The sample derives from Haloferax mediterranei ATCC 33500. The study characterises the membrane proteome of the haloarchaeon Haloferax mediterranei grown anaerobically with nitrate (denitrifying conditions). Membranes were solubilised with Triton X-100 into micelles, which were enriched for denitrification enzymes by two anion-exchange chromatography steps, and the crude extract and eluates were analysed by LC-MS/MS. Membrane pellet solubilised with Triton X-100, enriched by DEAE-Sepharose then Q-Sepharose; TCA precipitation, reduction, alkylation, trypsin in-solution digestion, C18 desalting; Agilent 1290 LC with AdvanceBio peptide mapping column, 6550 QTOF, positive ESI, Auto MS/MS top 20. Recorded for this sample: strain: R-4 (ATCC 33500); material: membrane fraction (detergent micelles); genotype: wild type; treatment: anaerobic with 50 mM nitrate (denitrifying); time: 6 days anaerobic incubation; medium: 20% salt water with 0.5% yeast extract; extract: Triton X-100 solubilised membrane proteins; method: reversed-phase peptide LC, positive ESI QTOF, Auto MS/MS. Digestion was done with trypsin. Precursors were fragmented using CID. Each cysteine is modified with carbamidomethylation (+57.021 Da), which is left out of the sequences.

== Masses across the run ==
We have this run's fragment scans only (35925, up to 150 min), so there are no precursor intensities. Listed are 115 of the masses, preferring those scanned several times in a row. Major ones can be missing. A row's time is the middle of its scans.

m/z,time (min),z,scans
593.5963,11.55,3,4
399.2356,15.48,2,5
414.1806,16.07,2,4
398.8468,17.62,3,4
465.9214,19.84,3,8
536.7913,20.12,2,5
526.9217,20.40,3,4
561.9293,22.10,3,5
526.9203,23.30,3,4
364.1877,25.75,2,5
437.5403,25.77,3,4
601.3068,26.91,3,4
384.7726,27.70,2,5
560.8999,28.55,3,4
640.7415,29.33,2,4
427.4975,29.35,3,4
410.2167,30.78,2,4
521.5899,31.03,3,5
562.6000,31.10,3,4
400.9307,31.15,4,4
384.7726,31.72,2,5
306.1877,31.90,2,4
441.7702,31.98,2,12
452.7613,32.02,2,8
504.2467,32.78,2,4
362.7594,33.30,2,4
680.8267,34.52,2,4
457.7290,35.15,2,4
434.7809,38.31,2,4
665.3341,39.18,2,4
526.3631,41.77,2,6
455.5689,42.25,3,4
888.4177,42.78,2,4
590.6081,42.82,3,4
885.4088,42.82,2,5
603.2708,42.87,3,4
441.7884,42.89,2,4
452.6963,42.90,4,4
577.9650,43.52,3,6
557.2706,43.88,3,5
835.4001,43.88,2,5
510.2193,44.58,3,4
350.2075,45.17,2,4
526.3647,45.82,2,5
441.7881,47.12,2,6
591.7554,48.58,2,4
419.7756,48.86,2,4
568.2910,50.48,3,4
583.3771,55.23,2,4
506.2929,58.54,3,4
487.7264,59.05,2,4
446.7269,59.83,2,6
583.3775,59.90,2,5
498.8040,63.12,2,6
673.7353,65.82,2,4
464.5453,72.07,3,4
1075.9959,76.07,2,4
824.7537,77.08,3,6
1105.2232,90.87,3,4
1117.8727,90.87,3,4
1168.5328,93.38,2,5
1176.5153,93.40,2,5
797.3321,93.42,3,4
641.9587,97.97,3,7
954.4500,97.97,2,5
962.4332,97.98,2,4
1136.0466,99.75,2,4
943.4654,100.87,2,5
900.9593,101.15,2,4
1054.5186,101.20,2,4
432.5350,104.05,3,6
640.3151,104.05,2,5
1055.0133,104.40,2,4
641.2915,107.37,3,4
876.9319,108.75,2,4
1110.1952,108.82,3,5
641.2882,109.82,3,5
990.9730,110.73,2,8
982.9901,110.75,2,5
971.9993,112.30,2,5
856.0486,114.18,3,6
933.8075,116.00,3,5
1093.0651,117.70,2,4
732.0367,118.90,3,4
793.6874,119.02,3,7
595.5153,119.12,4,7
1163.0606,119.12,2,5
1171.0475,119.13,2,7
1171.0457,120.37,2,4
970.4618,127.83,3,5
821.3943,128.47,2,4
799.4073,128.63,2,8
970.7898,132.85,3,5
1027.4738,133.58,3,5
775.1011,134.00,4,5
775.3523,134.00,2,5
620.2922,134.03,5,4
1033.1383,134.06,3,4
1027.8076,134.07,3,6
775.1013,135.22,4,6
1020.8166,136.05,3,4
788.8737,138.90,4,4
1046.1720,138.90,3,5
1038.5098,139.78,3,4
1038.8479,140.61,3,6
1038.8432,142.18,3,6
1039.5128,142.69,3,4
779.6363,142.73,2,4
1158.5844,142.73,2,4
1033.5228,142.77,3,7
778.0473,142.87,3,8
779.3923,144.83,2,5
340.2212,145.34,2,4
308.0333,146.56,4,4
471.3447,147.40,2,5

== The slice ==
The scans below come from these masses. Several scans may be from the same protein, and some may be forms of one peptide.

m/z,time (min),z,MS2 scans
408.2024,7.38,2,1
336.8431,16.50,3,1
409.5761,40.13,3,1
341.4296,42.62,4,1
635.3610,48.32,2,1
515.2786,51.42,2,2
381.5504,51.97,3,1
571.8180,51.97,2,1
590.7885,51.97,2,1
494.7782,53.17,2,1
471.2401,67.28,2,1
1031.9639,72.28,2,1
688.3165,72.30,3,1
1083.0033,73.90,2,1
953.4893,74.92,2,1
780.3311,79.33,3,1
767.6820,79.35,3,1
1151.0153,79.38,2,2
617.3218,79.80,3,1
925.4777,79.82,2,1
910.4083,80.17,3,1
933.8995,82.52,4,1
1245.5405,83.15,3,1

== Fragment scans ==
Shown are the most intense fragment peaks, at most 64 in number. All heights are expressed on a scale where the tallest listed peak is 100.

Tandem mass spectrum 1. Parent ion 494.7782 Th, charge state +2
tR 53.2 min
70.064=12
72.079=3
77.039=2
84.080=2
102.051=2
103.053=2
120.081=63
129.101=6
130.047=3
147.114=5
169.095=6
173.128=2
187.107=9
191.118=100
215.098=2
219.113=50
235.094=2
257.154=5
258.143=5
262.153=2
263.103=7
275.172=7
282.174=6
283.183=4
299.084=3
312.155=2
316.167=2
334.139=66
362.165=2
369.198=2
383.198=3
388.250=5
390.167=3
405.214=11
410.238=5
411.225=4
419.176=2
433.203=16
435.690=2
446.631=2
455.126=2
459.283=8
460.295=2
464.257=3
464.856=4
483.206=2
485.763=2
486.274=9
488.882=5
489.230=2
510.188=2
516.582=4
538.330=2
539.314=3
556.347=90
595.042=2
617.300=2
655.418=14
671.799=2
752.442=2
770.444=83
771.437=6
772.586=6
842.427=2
Potential peptides:
1. AFDVPAIQK, 99%
Source protein: Nitrous-oxide reductase (nosZ, I3R9L6)
Peak labels:
70.064  imm P
72.079  imm V
84.080  imm K-NH3
120.081  imm F
129.101  y1-H2O
147.114  y1
191.118  a2
219.113  b2
258.143  y2-NH3
263.103  internal-FD
275.172  y2
312.155  internal-DVP
334.139  b3
388.250  y3
405.214  a4
410.238  internal-PAIQ
433.203  b4
485.763  parent-H2O^2
539.314  y5-NH3
556.347  y5
655.418  y6
752.442  y7-H2O
770.444  y7
842.427  b8

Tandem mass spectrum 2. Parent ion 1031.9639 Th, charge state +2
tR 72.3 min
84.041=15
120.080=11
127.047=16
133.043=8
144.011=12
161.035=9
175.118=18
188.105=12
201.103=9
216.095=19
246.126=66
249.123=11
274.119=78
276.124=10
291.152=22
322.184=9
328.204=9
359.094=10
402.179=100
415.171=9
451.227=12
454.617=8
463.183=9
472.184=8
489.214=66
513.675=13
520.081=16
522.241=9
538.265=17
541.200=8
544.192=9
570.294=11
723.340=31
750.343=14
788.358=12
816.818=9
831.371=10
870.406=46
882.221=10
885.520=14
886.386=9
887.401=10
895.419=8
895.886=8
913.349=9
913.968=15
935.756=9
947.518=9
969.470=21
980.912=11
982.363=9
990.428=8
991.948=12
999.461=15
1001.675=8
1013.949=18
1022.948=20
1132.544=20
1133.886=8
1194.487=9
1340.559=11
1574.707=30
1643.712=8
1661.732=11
Potential peptides:
1. CIQSPDTEYVFANSEFR, 99%
Source protein: Nitrous-oxide reductase (nosZ, I3R9L6)
Peak labels:
120.080  imm F
133.043  a1
175.118  y1
216.095  internal-QS
246.126  a2
274.119  b2
322.184  y2
402.179  b3
451.227  y3
472.184  b4-NH3
489.214  b4
538.265  y4
723.340  y6
831.371  y14^2
870.406  y7
886.386  y15-H2O^2
895.419  y15^2
969.470  y8
1022.948  parent-H2O^2
1132.544  y9
1340.559  b11
1574.707  y13
1643.712  y14-H2O
1661.732  y14

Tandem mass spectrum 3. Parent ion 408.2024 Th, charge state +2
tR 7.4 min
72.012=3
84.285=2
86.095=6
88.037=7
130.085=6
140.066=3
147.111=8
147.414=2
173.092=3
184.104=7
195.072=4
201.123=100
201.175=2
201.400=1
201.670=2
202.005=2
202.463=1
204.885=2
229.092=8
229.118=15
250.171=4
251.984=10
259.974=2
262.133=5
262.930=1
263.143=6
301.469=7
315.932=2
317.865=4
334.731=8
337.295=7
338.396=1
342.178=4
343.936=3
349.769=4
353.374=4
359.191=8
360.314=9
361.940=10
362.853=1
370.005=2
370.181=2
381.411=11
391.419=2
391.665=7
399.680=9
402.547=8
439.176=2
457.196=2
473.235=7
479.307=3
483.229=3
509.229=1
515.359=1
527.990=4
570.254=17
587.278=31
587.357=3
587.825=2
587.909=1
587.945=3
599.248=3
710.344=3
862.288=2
Potential peptides:
1. DINNPDK, 90%
Source protein: Nitrous-oxide reductase (nosZ, I3R9L6)
Peak labels:
86.095  imm L/I
88.037  imm D
130.085  y1-NH3
147.111  y1
201.123  a2
229.092  internal-NN
229.118  b2
342.178  internal-INN
359.191  y3
399.680  parent-NH3^2
457.196  b4
473.235  y4
570.254  y5-NH3
587.278  y5

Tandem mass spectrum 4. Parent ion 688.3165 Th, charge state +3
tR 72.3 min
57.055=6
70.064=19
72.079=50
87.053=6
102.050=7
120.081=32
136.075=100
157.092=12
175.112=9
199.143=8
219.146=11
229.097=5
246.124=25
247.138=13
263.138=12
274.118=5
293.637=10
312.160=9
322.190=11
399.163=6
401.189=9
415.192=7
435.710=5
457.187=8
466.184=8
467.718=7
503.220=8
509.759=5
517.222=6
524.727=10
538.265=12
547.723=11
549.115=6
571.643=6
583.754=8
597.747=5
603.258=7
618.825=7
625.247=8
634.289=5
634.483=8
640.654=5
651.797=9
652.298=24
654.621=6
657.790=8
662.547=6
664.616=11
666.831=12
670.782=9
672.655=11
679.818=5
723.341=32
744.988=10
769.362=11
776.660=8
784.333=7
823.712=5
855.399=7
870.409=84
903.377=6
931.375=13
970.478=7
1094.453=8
Same neutral mass as scan 2, in a different charge state and at about the same time. Recurring here: scan 2's b2, y2, y4, y6 and y7.
Potential peptides:
1. CIQSPDTEYVFANSEFR, 99%
Source protein: Nitrous-oxide reductase (nosZ, I3R9L6)
Peak labels:
70.064  imm P
72.079  imm V
120.081  imm F
136.075  imm Y
246.124  a2
263.138  internal-YV
274.118  b2
322.190  y2
435.710  y7^2
538.265  y4
634.289  y5-H2O
652.298  y5
723.341  y6
784.333  b7-H2O
870.409  y7
931.375  b8
1094.453  b9

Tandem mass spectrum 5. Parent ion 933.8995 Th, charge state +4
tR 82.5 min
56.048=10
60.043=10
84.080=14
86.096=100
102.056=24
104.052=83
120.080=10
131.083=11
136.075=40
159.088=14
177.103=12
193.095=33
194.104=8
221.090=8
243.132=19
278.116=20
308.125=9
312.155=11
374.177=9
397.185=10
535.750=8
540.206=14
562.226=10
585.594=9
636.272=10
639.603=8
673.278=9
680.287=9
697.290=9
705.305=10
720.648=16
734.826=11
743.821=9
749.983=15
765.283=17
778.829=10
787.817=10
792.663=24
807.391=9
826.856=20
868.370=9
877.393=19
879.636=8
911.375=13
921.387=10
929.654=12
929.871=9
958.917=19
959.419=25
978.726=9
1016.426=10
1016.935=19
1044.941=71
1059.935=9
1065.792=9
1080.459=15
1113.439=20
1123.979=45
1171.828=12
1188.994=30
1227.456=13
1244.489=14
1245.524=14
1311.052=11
Potential peptides:
1. GYGFDNQTTEMLESAGDYTWGDSHHPSLSETDGK, 90%
Source protein: Nitrous-oxide reductase (nosZ, I3R9L6)
Peak labels:
60.043  imm S
84.080  imm K-NH3
86.096  imm L/I
102.056  imm E
104.052  imm M
120.080  imm F
136.075  imm Y
159.088  imm W
193.095  a2
221.090  b2
243.132  internal-LE
278.116  b3
535.750  y10^2
540.206  b5
636.272  y6
639.603  y17^3
705.305  y13^2
720.648  y20^3
765.283  b7-NH3
792.663  y22^3
826.856  y15^2
868.370  y16-H2O^2
877.393  y16^2
929.654  parent-NH3^4
958.917  y17^2
959.419  y17^2 iso1
1016.426  y18^2
1016.935  y18^2 iso1
1044.941  y19^2
1080.459  y20^2
1113.439  b10
1123.979  y21^2
1227.456  b11-NH3
1244.489  b11

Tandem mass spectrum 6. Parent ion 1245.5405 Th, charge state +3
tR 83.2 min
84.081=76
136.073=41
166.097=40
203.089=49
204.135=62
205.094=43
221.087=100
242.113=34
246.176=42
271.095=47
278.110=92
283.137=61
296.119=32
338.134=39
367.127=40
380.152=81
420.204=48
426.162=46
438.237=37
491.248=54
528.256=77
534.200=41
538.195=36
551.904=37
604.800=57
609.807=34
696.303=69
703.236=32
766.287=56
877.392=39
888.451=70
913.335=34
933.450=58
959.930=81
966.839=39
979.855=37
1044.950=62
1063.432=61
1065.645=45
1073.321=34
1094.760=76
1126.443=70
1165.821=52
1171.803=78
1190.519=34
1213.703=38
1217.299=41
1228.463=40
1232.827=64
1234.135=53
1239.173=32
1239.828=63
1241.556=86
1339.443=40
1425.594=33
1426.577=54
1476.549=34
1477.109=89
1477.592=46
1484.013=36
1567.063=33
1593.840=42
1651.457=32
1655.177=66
Potential peptides:
1. GYGFDNQTTEMLESAGDYTWGDSHHPSLSETDGK via the M+2 peak, 45%
2. GYGFDN[+0.9840]QTTEMLESAGDYTWGDSHHPSLSETDGK via the M+1 peak, 10%
Source protein: Nitrous-oxide reductase (nosZ, I3R9L6), if the peptide is right
Peak labels (top candidate):
84.081  imm K-NH3
136.073  imm Y
204.135  y2
278.110  b3
420.204  y4
696.303  y13-H2O^2
877.392  y16^2
933.450  y9
1044.950  y19^2
1239.173  parent-NH3^3
1425.594  y26^2

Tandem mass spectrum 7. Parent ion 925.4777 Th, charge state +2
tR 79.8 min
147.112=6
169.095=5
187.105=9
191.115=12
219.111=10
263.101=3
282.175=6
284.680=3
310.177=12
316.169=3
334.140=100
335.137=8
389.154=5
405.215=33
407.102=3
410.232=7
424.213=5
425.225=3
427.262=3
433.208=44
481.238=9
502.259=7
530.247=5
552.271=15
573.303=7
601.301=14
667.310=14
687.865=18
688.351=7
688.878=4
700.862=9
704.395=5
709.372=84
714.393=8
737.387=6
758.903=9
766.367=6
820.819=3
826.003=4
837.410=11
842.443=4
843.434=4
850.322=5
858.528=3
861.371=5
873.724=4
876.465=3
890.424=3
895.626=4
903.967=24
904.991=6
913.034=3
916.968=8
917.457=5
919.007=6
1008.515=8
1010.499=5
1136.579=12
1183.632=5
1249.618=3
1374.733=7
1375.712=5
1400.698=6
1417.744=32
Compared with scan 1, the neutral mass is about 861.40 Da heavier. The peaks in common include that scan's b2, b3, b4, b8 and y1. Moved by the same mass: scan 1's y2 to 1136.579 (y10 here), y5 to 1417.744 (y13 here).
Potential peptides:
1. AFDVPAIQK[+43.0058]AVDAGNYK, 90%
Source protein: Nitrous-oxide reductase (nosZ, I3R9L6)
Peak labels:
147.112  y1
169.095  internal-PA
191.115  a2
219.111  b2
263.101  internal-FD
310.177  y2
334.140  b3
335.137  internal-GNY
405.215  a4
424.213  y3
433.208  b4
481.238  y4
552.271  y5
573.303  a6
601.301  b6
667.310  y6
700.862  y13-NH3^2
709.372  y13^2
714.393  b7
758.903  y14^2
766.367  y7
837.410  y8
842.443  b8
843.434  b16-H2O^2
916.968  parent-NH3^2
1008.515  y9
1136.579  y10
1183.632  b11
1400.698  y13-NH3
1417.744  y13

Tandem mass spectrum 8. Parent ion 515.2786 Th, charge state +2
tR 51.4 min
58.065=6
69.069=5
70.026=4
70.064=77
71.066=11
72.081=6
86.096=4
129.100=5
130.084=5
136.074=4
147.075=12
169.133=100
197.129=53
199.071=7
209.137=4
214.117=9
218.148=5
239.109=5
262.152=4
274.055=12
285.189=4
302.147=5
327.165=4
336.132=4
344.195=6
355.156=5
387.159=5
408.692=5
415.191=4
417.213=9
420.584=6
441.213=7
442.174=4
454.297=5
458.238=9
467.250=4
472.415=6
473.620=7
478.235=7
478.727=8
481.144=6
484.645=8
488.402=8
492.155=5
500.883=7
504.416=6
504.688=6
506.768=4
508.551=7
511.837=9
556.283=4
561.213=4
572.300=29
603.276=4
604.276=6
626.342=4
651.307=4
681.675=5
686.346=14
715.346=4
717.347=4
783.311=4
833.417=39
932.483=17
Potential peptides:
1. PVFNPEQAK, 90%
Source protein: Nitrous-oxide reductase (nosZ, I3R9L6)
Peak labels:
70.064  imm P
71.066  imm P iso1
72.081  imm V
130.084  y1-NH3
169.133  a2
197.129  b2
218.148  y2
344.195  b3
408.692  y7-NH3^2
417.213  y7^2
441.213  b4-NH3
458.238  b4
506.768  parent-NH3^2
572.300  y5
686.346  y6
833.417  y7
932.483  y8

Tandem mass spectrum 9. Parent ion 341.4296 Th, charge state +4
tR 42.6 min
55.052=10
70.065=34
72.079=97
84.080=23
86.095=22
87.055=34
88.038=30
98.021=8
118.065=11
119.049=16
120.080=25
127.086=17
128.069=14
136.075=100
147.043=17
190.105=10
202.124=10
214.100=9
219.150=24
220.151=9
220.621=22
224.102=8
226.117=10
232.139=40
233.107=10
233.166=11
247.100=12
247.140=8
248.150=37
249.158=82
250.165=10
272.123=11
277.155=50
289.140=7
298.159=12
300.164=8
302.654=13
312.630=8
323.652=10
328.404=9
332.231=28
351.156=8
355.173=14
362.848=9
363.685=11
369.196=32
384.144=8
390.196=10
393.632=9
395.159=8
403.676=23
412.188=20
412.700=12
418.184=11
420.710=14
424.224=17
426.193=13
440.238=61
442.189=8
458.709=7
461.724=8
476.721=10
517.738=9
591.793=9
Potential peptides:
1. YLFVNDK[+43.0058]AHGR, 90%
Source protein: Nitrous-oxide reductase (nosZ, I3R9L6)
Peak labels:
72.079  imm V
86.095  imm L/I
87.055  imm N
88.038  imm D
120.080  imm F
136.075  imm Y
220.621  y4^2
232.139  y2
249.158  a2
277.155  b2
355.173  y6-NH3^2
362.848  y9^3
363.685  y6^2
369.196  y3
412.188  y7-NH3^2
420.710  y7^2
424.224  b3
440.238  y4
461.724  y8-NH3^2
591.793  y10-NH3^2

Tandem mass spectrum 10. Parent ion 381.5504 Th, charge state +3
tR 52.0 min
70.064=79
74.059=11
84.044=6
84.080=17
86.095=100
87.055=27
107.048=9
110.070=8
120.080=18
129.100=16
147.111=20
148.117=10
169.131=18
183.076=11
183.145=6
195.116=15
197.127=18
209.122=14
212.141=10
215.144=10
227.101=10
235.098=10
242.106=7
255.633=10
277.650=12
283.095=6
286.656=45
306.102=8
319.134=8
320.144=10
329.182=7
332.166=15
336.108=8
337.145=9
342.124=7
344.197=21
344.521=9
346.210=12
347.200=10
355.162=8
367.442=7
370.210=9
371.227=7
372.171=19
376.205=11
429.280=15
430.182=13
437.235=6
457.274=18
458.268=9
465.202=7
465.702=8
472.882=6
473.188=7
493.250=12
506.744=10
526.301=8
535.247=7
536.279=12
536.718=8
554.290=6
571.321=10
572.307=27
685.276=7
Against scan 8, this peptide measures about 113.09 Da heavier. The peaks in common include that scan's y5. Shifted by that mass: that scan's b3 to 457.274 (b4 here), b4 to 571.321 (b5 here).
Potential peptides:
1. IPVFNPEQAK, 65%
Source protein: Nitrous-oxide reductase (nosZ, I3R9L6), if the peptide is right
Peak labels:
70.064  imm P
74.059  y1^2
84.044  imm E-H2O
84.080  imm K-NH3
86.095  imm L/I
87.055  imm N
120.080  imm F
129.100  y1-H2O
147.111  y1
169.131  internal-PV-CO
197.127  internal-PV
227.101  internal-PE
277.650  y5-H2O^2
286.656  y5^2
329.182  y3-NH3
344.197  internal-PVF
346.210  y3
355.162  internal-PEQ
457.274  b4
554.290  b5-NH3
571.321  b5
572.307  y5

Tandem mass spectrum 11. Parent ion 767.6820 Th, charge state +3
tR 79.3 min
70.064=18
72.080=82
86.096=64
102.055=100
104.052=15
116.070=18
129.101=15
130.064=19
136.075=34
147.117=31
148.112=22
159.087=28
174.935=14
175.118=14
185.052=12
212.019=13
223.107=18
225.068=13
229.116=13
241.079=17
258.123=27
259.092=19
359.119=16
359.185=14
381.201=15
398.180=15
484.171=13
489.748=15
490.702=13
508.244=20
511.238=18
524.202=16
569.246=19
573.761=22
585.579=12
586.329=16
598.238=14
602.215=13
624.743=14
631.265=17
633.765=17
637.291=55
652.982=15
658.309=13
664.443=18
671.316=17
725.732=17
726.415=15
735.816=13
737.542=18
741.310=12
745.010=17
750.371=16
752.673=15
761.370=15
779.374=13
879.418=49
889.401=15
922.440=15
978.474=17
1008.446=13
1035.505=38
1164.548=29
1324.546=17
Potential peptides:
1. WAISSAYNDEEGVEIEEMTK, 99%
Source protein: Nitrous-oxide reductase (nosZ, I3R9L6)
Peak labels:
72.080  imm V
86.096  imm L/I
102.055  imm E
104.052  imm M
116.070  y2-NH3^2
129.101  y1-H2O
136.075  imm Y
258.123  b2
359.119  internal-NDE
489.748  y8^2
508.244  y4
637.291  y5
750.371  y6
761.370  b7-H2O
779.374  b7
879.418  y7
978.474  y8
1008.446  b9
1035.505  y9
1164.548  y10

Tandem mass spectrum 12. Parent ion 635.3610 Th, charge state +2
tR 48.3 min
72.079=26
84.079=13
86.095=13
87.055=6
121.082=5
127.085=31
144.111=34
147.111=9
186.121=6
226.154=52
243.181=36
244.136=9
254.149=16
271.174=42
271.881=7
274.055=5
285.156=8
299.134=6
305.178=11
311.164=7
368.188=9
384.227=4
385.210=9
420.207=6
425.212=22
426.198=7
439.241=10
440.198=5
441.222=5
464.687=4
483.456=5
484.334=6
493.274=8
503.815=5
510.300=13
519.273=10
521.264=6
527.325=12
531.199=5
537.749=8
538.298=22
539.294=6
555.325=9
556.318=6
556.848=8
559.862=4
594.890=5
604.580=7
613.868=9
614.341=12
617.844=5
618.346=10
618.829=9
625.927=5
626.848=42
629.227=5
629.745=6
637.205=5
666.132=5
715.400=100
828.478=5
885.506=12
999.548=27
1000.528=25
Potential peptides:
1. K[+43.0058]VNGIPVVDGTK, 90%
Source protein: Nitrous-oxide reductase (nosZ, I3R9L6)
Peak labels:
72.079  imm V
84.079  imm K-NH3
86.095  imm L/I
87.055  imm N
144.111  a1
147.111  y1
243.181  a2
254.149  b2-NH3
271.174  b2
285.156  internal-NGI
305.178  y3
368.188  b3-NH3
420.207  y4
425.212  b4-NH3
519.273  y5
527.325  a5
538.298  b5-NH3
555.325  b5
618.346  y6
626.848  parent-NH3^2
715.400  y7
828.478  y8
885.506  y9
999.548  y10

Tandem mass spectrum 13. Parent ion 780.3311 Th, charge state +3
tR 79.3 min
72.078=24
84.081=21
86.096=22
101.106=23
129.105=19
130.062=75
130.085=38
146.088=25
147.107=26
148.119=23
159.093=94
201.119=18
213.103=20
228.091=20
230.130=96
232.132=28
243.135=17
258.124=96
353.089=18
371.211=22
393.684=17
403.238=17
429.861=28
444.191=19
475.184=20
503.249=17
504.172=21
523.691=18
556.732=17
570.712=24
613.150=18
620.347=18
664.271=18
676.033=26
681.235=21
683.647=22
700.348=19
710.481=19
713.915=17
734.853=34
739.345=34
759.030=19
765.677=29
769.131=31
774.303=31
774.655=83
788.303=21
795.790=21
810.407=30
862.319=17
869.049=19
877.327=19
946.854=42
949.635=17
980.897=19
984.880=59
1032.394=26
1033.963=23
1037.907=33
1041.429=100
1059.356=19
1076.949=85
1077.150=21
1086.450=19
Potential peptides: no confident match

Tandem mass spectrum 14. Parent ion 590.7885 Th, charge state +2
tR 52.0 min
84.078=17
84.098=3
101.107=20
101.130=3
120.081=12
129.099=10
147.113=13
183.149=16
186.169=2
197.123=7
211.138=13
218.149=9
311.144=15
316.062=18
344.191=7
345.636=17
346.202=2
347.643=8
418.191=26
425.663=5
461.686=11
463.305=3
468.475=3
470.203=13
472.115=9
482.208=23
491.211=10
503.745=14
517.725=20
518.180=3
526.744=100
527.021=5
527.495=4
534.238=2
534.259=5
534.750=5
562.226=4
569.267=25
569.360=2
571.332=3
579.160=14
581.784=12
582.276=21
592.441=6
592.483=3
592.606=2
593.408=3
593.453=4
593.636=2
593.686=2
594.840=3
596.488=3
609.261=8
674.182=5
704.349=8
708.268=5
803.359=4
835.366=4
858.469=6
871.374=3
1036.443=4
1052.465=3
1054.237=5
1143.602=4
Potential peptides:
1. IPVFNPEQAK with a calcium ion in place of two protons (+37.947 Da); the site is not settled, 50%
Source protein: Nitrous-oxide reductase (nosZ, I3R9L6), if the peptide is right
Peak labels:
101.107  imm K
120.081  imm F
147.113  y1
183.149  a2
218.149  y2
346.202  y3
534.238  y9^2
571.332  b5
581.784  parent-H2O^2
582.276  parent-NH3^2
835.366  b7
871.374  y7

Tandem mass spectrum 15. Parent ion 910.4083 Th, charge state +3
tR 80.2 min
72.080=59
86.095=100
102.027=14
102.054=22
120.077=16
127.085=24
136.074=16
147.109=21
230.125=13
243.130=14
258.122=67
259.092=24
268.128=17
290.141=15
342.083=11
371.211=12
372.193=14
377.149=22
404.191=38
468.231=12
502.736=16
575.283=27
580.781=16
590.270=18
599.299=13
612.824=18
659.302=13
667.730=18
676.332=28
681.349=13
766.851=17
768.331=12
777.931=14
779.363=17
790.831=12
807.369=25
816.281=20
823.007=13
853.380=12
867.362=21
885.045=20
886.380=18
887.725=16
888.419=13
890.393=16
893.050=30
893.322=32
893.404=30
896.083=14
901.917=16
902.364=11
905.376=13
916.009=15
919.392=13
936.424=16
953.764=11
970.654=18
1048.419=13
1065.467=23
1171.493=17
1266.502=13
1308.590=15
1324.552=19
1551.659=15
Relative to scan 11, the neutral mass is about 428.18 Da heavier. Recurring here: scan 11's b2 and b7. Moved by the same mass: that scan's y4 to 936.424 (y7 here), y5 to 1065.467 (y8 here).
Potential peptides:
1. WAISSAYNDEEGVEIEEMTK[+43.0058]NDR, 90%
Source protein: Nitrous-oxide reductase (nosZ, I3R9L6)
Peak labels:
72.080  imm V
86.095  imm L/I
102.054  imm E
136.074  imm Y
230.125  a2
243.130  internal-EI
258.122  b2
259.092  internal-EE
290.141  y2
371.211  b3
404.191  y3
575.283  y4
580.781  y9-H2O^2
659.302  y5-NH3
676.332  y5
779.363  b7
807.369  y6
893.404  b8
919.392  y7-NH3
936.424  y7
1048.419  y8-NH3
1065.467  y8
1171.493  y20-NH3^2
1266.502  b11
1551.659  b14

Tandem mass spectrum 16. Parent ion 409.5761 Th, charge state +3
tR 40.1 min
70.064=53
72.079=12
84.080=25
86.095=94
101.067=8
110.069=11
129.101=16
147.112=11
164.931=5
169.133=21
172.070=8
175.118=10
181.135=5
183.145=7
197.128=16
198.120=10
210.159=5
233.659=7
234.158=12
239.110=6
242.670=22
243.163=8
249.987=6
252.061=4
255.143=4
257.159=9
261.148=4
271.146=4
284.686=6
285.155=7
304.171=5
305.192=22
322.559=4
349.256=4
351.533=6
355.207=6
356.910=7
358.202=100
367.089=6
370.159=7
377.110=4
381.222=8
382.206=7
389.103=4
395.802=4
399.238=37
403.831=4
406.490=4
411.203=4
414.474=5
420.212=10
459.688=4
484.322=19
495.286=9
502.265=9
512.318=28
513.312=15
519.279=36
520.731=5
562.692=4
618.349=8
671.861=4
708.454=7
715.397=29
Against scan 12, this peptide measures about 43.00 Da lighter. Recurring here: scan 12's y1, y4, y5, y6 and y7. Moved by the same mass: that scan's b5 to 512.318.
Potential peptides:
1. KVNGIPVVDGTK, 99%
Source protein: Nitrous-oxide reductase (nosZ, I3R9L6)
Peak labels:
70.064  imm P
72.079  imm V
84.080  imm K-NH3
86.095  imm L/I
129.101  y1-H2O
147.112  y1
169.133  internal-PV-CO
197.128  internal-PV
210.159  b2-H2O
285.155  internal-NGI
305.192  b6^2
358.202  y7^2
381.222  b4-H2O
382.206  b4-NH3
399.238  b4
420.212  y4
495.286  b5-NH3
512.318  b5
519.279  y5
618.349  y6
708.454  b7
715.397  y7

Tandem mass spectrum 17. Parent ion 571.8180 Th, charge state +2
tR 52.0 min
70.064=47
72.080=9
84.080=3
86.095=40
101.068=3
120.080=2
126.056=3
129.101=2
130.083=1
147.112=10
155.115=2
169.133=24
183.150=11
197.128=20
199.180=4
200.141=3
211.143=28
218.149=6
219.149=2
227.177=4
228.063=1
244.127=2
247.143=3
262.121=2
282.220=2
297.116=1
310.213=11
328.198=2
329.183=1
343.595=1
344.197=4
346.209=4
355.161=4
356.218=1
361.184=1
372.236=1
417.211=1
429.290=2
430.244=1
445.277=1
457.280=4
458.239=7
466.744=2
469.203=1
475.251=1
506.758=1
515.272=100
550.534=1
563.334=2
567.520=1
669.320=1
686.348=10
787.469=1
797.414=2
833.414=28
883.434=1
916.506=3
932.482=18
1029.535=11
Compared with scan 8, this peptide measures about 113.08 Da heavier. The peaks in common include scan 8's y2, y6, y7, y7^2 and y8. Moved by the same mass: scan 8's b2 to 310.213 (b3 here), b3 to 457.280 (b4 here).
Potential peptides:
1. IPVFNPEQAK, 99%
Source protein: Nitrous-oxide reductase (nosZ, I3R9L6)
Peak labels:
70.064  imm P
72.080  imm V
84.080  imm K-NH3
86.095  imm L/I
120.080  imm F
129.101  y1-H2O
147.112  y1
169.133  internal-PV-CO
183.150  a2
197.128  internal-PV
200.141  y2-H2O
211.143  b2
218.149  y2
219.149  internal-VF-CO
247.143  internal-VF
262.121  internal-FN
282.220  a3
310.213  b3
328.198  y3-H2O
329.183  y3-NH3
344.197  internal-PVF
346.209  y3
355.161  internal-PEQ
361.184  internal-VFN
417.211  y7^2
457.280  b4
458.239  internal-PVFN
466.744  y8^2
469.203  internal-NPEQ
475.251  y4
506.758  y9-NH3^2
515.272  y9^2
669.320  y6-NH3
686.348  y6
797.414  b7
833.414  y7
932.482  y8
1029.535  y9

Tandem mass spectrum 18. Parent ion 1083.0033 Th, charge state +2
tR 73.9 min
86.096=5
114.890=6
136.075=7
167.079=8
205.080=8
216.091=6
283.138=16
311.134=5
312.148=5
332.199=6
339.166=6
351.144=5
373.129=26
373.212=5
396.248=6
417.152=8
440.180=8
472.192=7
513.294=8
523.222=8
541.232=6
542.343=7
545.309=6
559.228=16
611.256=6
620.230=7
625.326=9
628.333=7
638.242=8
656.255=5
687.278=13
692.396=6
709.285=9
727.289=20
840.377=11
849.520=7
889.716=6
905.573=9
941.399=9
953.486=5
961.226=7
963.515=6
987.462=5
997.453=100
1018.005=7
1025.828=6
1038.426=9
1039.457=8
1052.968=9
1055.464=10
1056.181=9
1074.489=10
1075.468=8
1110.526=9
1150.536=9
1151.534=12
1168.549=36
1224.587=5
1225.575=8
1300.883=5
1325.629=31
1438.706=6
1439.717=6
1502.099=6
Potential peptides:
1. YFETDAITNIPNVQSVHGC, 99%
Source protein: Nitrous-oxide reductase (nosZ, I3R9L6)
Peak labels:
86.096  imm L/I
136.075  imm Y
311.134  b2
373.129  y3
440.180  b3
472.192  y4
523.222  b4-H2O
541.232  b4
559.228  y5
625.326  internal-PNVQSV
638.242  b5-H2O
656.255  b5
687.278  y6
709.285  b6-H2O
727.289  b6
840.377  b7
997.453  y9
1038.426  b9-NH3
1055.464  b9
1074.489  parent-NH3^2
1110.526  y10
1150.536  b10-H2O
1151.534  b10-NH3
1168.549  b10
1224.587  y11
1325.629  y12
1438.706  y13
1439.717  y13 iso1

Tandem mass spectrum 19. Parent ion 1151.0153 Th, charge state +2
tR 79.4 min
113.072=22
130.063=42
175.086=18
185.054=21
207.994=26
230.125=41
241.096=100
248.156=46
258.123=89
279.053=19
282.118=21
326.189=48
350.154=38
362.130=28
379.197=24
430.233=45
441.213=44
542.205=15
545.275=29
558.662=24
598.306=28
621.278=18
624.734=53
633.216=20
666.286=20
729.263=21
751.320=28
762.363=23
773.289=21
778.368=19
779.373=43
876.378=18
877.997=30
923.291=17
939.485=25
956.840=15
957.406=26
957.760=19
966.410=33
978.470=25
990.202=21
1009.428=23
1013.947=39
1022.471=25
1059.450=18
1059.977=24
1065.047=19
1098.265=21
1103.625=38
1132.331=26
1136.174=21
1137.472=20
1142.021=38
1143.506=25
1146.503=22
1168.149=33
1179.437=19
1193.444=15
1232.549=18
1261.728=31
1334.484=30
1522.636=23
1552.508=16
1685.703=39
The same neutral mass as scan 11, in a different charge state and at about the same time. Recurring here: that scan's b2, b7 and y8.
Potential peptides:
1. WAISSAYNDEEGVEIEEMTK, 90%
Source protein: Nitrous-oxide reductase (nosZ, I3R9L6)
Peak labels:
230.125  a2
248.156  y2
258.123  b2
379.197  y3
545.275  b5
598.306  b6-H2O
779.373  b7
876.378  b8-NH3
957.406  y17-NH3^2
978.470  y8
1013.947  y18-NH3^2
1022.471  y18^2
1137.472  b10
1142.021  parent-H2O^2
1146.503  y10-H2O
1522.636  y13
1685.703  y14

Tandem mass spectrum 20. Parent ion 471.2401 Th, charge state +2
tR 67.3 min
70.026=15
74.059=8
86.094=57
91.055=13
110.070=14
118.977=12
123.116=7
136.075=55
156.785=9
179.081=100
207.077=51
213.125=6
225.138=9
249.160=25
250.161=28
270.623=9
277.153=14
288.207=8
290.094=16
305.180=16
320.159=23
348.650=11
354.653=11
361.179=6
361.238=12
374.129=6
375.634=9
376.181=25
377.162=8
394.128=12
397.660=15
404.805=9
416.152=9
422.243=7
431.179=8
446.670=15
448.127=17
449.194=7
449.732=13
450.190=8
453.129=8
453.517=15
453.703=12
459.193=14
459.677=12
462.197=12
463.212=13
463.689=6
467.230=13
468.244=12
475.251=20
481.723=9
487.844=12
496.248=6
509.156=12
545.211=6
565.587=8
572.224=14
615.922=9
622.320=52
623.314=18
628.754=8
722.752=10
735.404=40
Potential peptides:
1. [+43.0058]-YLFVNDK, 90%
Source protein: Nitrous-oxide reductase (nosZ, I3R9L6)
Peak labels:
86.094  imm L/I
136.075  imm Y
179.081  a1
207.077  b1
320.159  b2
376.181  y3
467.230  b3
475.251  y4
622.320  y5
735.404  y6

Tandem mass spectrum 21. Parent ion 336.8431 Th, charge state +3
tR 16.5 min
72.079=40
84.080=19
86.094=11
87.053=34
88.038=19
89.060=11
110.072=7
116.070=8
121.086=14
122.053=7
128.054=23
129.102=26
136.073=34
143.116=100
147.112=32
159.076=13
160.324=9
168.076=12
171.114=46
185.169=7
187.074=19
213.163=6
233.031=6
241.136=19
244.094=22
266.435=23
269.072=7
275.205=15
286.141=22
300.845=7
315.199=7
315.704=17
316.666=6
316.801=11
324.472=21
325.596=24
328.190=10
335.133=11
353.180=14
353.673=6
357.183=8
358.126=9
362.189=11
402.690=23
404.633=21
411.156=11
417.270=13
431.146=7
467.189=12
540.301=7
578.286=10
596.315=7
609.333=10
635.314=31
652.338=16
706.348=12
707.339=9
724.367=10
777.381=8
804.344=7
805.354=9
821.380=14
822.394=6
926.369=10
Potential peptides:
1. AVDAGNYK[+43.0058]K, 80%
Source protein: Nitrous-oxide reductase (nosZ, I3R9L6), if the peptide is right
Peak labels:
72.079  imm V
84.080  imm K-NH3
88.038  imm D
129.102  y1-H2O
136.073  imm Y
143.116  a2
147.112  y1
171.114  b2
244.094  internal-DAG
286.141  b3
335.133  internal-GNY
353.673  y6-NH3^2
357.183  b4
362.189  y6^2
578.286  y4-NH3
635.314  y5-NH3
652.338  y5
706.348  y6-NH3
821.380  y7-NH3

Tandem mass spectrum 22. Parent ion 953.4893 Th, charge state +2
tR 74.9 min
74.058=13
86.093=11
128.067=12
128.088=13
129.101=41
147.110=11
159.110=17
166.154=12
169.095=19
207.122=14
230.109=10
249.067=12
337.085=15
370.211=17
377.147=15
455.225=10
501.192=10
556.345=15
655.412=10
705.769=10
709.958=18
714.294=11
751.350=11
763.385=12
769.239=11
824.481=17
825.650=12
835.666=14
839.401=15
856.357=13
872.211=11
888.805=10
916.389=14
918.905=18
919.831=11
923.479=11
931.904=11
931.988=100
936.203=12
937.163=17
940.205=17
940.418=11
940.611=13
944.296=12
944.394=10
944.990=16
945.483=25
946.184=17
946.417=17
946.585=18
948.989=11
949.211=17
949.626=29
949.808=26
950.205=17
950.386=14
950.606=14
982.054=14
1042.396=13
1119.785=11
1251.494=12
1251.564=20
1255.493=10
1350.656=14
Potential peptides: none found

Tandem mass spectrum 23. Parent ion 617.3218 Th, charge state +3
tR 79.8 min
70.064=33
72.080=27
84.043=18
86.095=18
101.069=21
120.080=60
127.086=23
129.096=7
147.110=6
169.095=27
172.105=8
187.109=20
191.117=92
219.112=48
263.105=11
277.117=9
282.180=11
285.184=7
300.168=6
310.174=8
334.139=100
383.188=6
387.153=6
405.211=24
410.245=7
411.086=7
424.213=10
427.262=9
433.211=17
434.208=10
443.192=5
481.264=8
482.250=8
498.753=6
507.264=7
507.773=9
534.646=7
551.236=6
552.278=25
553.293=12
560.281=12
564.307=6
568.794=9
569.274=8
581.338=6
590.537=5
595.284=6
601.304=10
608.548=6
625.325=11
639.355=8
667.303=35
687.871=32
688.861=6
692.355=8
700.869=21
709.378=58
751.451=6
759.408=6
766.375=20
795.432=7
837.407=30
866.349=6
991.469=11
Same neutral mass as scan 7, at another charge and at about the same time. Shared peaks include scan 7's y1, y2, y3, y5, y6, y7, y8 and y13^2.
Potential peptides:
1. AFDVPAIQK[+43.0058]AVDAGNYK, 90%
Source protein: Nitrous-oxide reductase (nosZ, I3R9L6)
Peak labels:
70.064  imm P
72.080  imm V
84.043  imm Q-NH3
86.095  imm L/I
101.069  imm Q
120.080  imm F
147.110  y1
169.095  internal-PA
191.117  a2
219.112  b2
282.180  internal-PAI
300.168  internal-QK[+43.0058]
310.174  y2
334.139  b3
405.211  a4
424.213  y3
433.211  b4
498.753  b9-NH3^2
507.264  b9^2
552.278  y5
560.281  y10-NH3^2
568.794  y10^2
581.338  internal-PAIQK[+43.0058]
601.304  b6
625.325  y11^2
667.303  y6
700.869  y13-NH3^2
709.378  y13^2
766.375  y7
837.407  y8
991.469  y9-NH3

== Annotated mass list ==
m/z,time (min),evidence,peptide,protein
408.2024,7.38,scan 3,DINNPDK,nosZ
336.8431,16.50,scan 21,AVDAGNYK[+43.0058]K (uncertain),"nosZ, if the peptide is right"
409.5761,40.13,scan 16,KVNGIPVVDGTK,nosZ
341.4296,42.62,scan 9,YLFVNDK[+43.0058]AHGR,nosZ
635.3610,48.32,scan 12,K[+43.0058]VNGIPVVDGTK,nosZ
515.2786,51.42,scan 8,PVFNPEQAK,nosZ
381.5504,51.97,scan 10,IPVFNPEQAK (uncertain),"nosZ, if the peptide is right"
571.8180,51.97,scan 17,IPVFNPEQAK,nosZ
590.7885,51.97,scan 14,"IPVFNPEQAK and a calcium ion in place of two protons (+37.947 Da), position not fixed by the fragments (uncertain)","nosZ, if the peptide is right"
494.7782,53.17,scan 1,AFDVPAIQK,nosZ
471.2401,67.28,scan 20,[+43.0058]-YLFVNDK,nosZ
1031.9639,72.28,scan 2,CIQSPDTEYVFANSEFR,nosZ
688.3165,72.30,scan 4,CIQSPDTEYVFANSEFR,nosZ
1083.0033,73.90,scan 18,YFETDAITNIPNVQSVHGC,nosZ
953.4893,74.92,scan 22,unknown,-
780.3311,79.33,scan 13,unknown,-
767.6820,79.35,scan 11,WAISSAYNDEEGVEIEEMTK,nosZ
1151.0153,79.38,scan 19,WAISSAYNDEEGVEIEEMTK,nosZ
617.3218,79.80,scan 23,AFDVPAIQK[+43.0058]AVDAGNYK,nosZ
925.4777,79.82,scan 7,AFDVPAIQK[+43.0058]AVDAGNYK,nosZ
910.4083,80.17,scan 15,WAISSAYNDEEGVEIEEMTK[+43.0058]NDR,nosZ
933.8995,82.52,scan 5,GYGFDNQTTEMLESAGDYTWGDSHHPSLSETDGK,nosZ
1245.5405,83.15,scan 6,GYGFDNQTTEMLESAGDYTWGDSHHPSLSETDGK via the M+2 peak (only a guess),"nosZ, if the peptide is right"

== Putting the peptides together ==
- Scans 1, 2, 3, 4, 5, 7, 8, 9, 11, 12, 15, 16, 17, 18, 19, 20 and 23: 13 peptides of Nitrous-oxide reductase (nosZ, I3R9L6). These scans cover residues 135-178, 183-193, 201-236, 245-251, 287-309 and 314-342 of its 670 residues. Scans 6, 10, 14 and 21 may belong here too.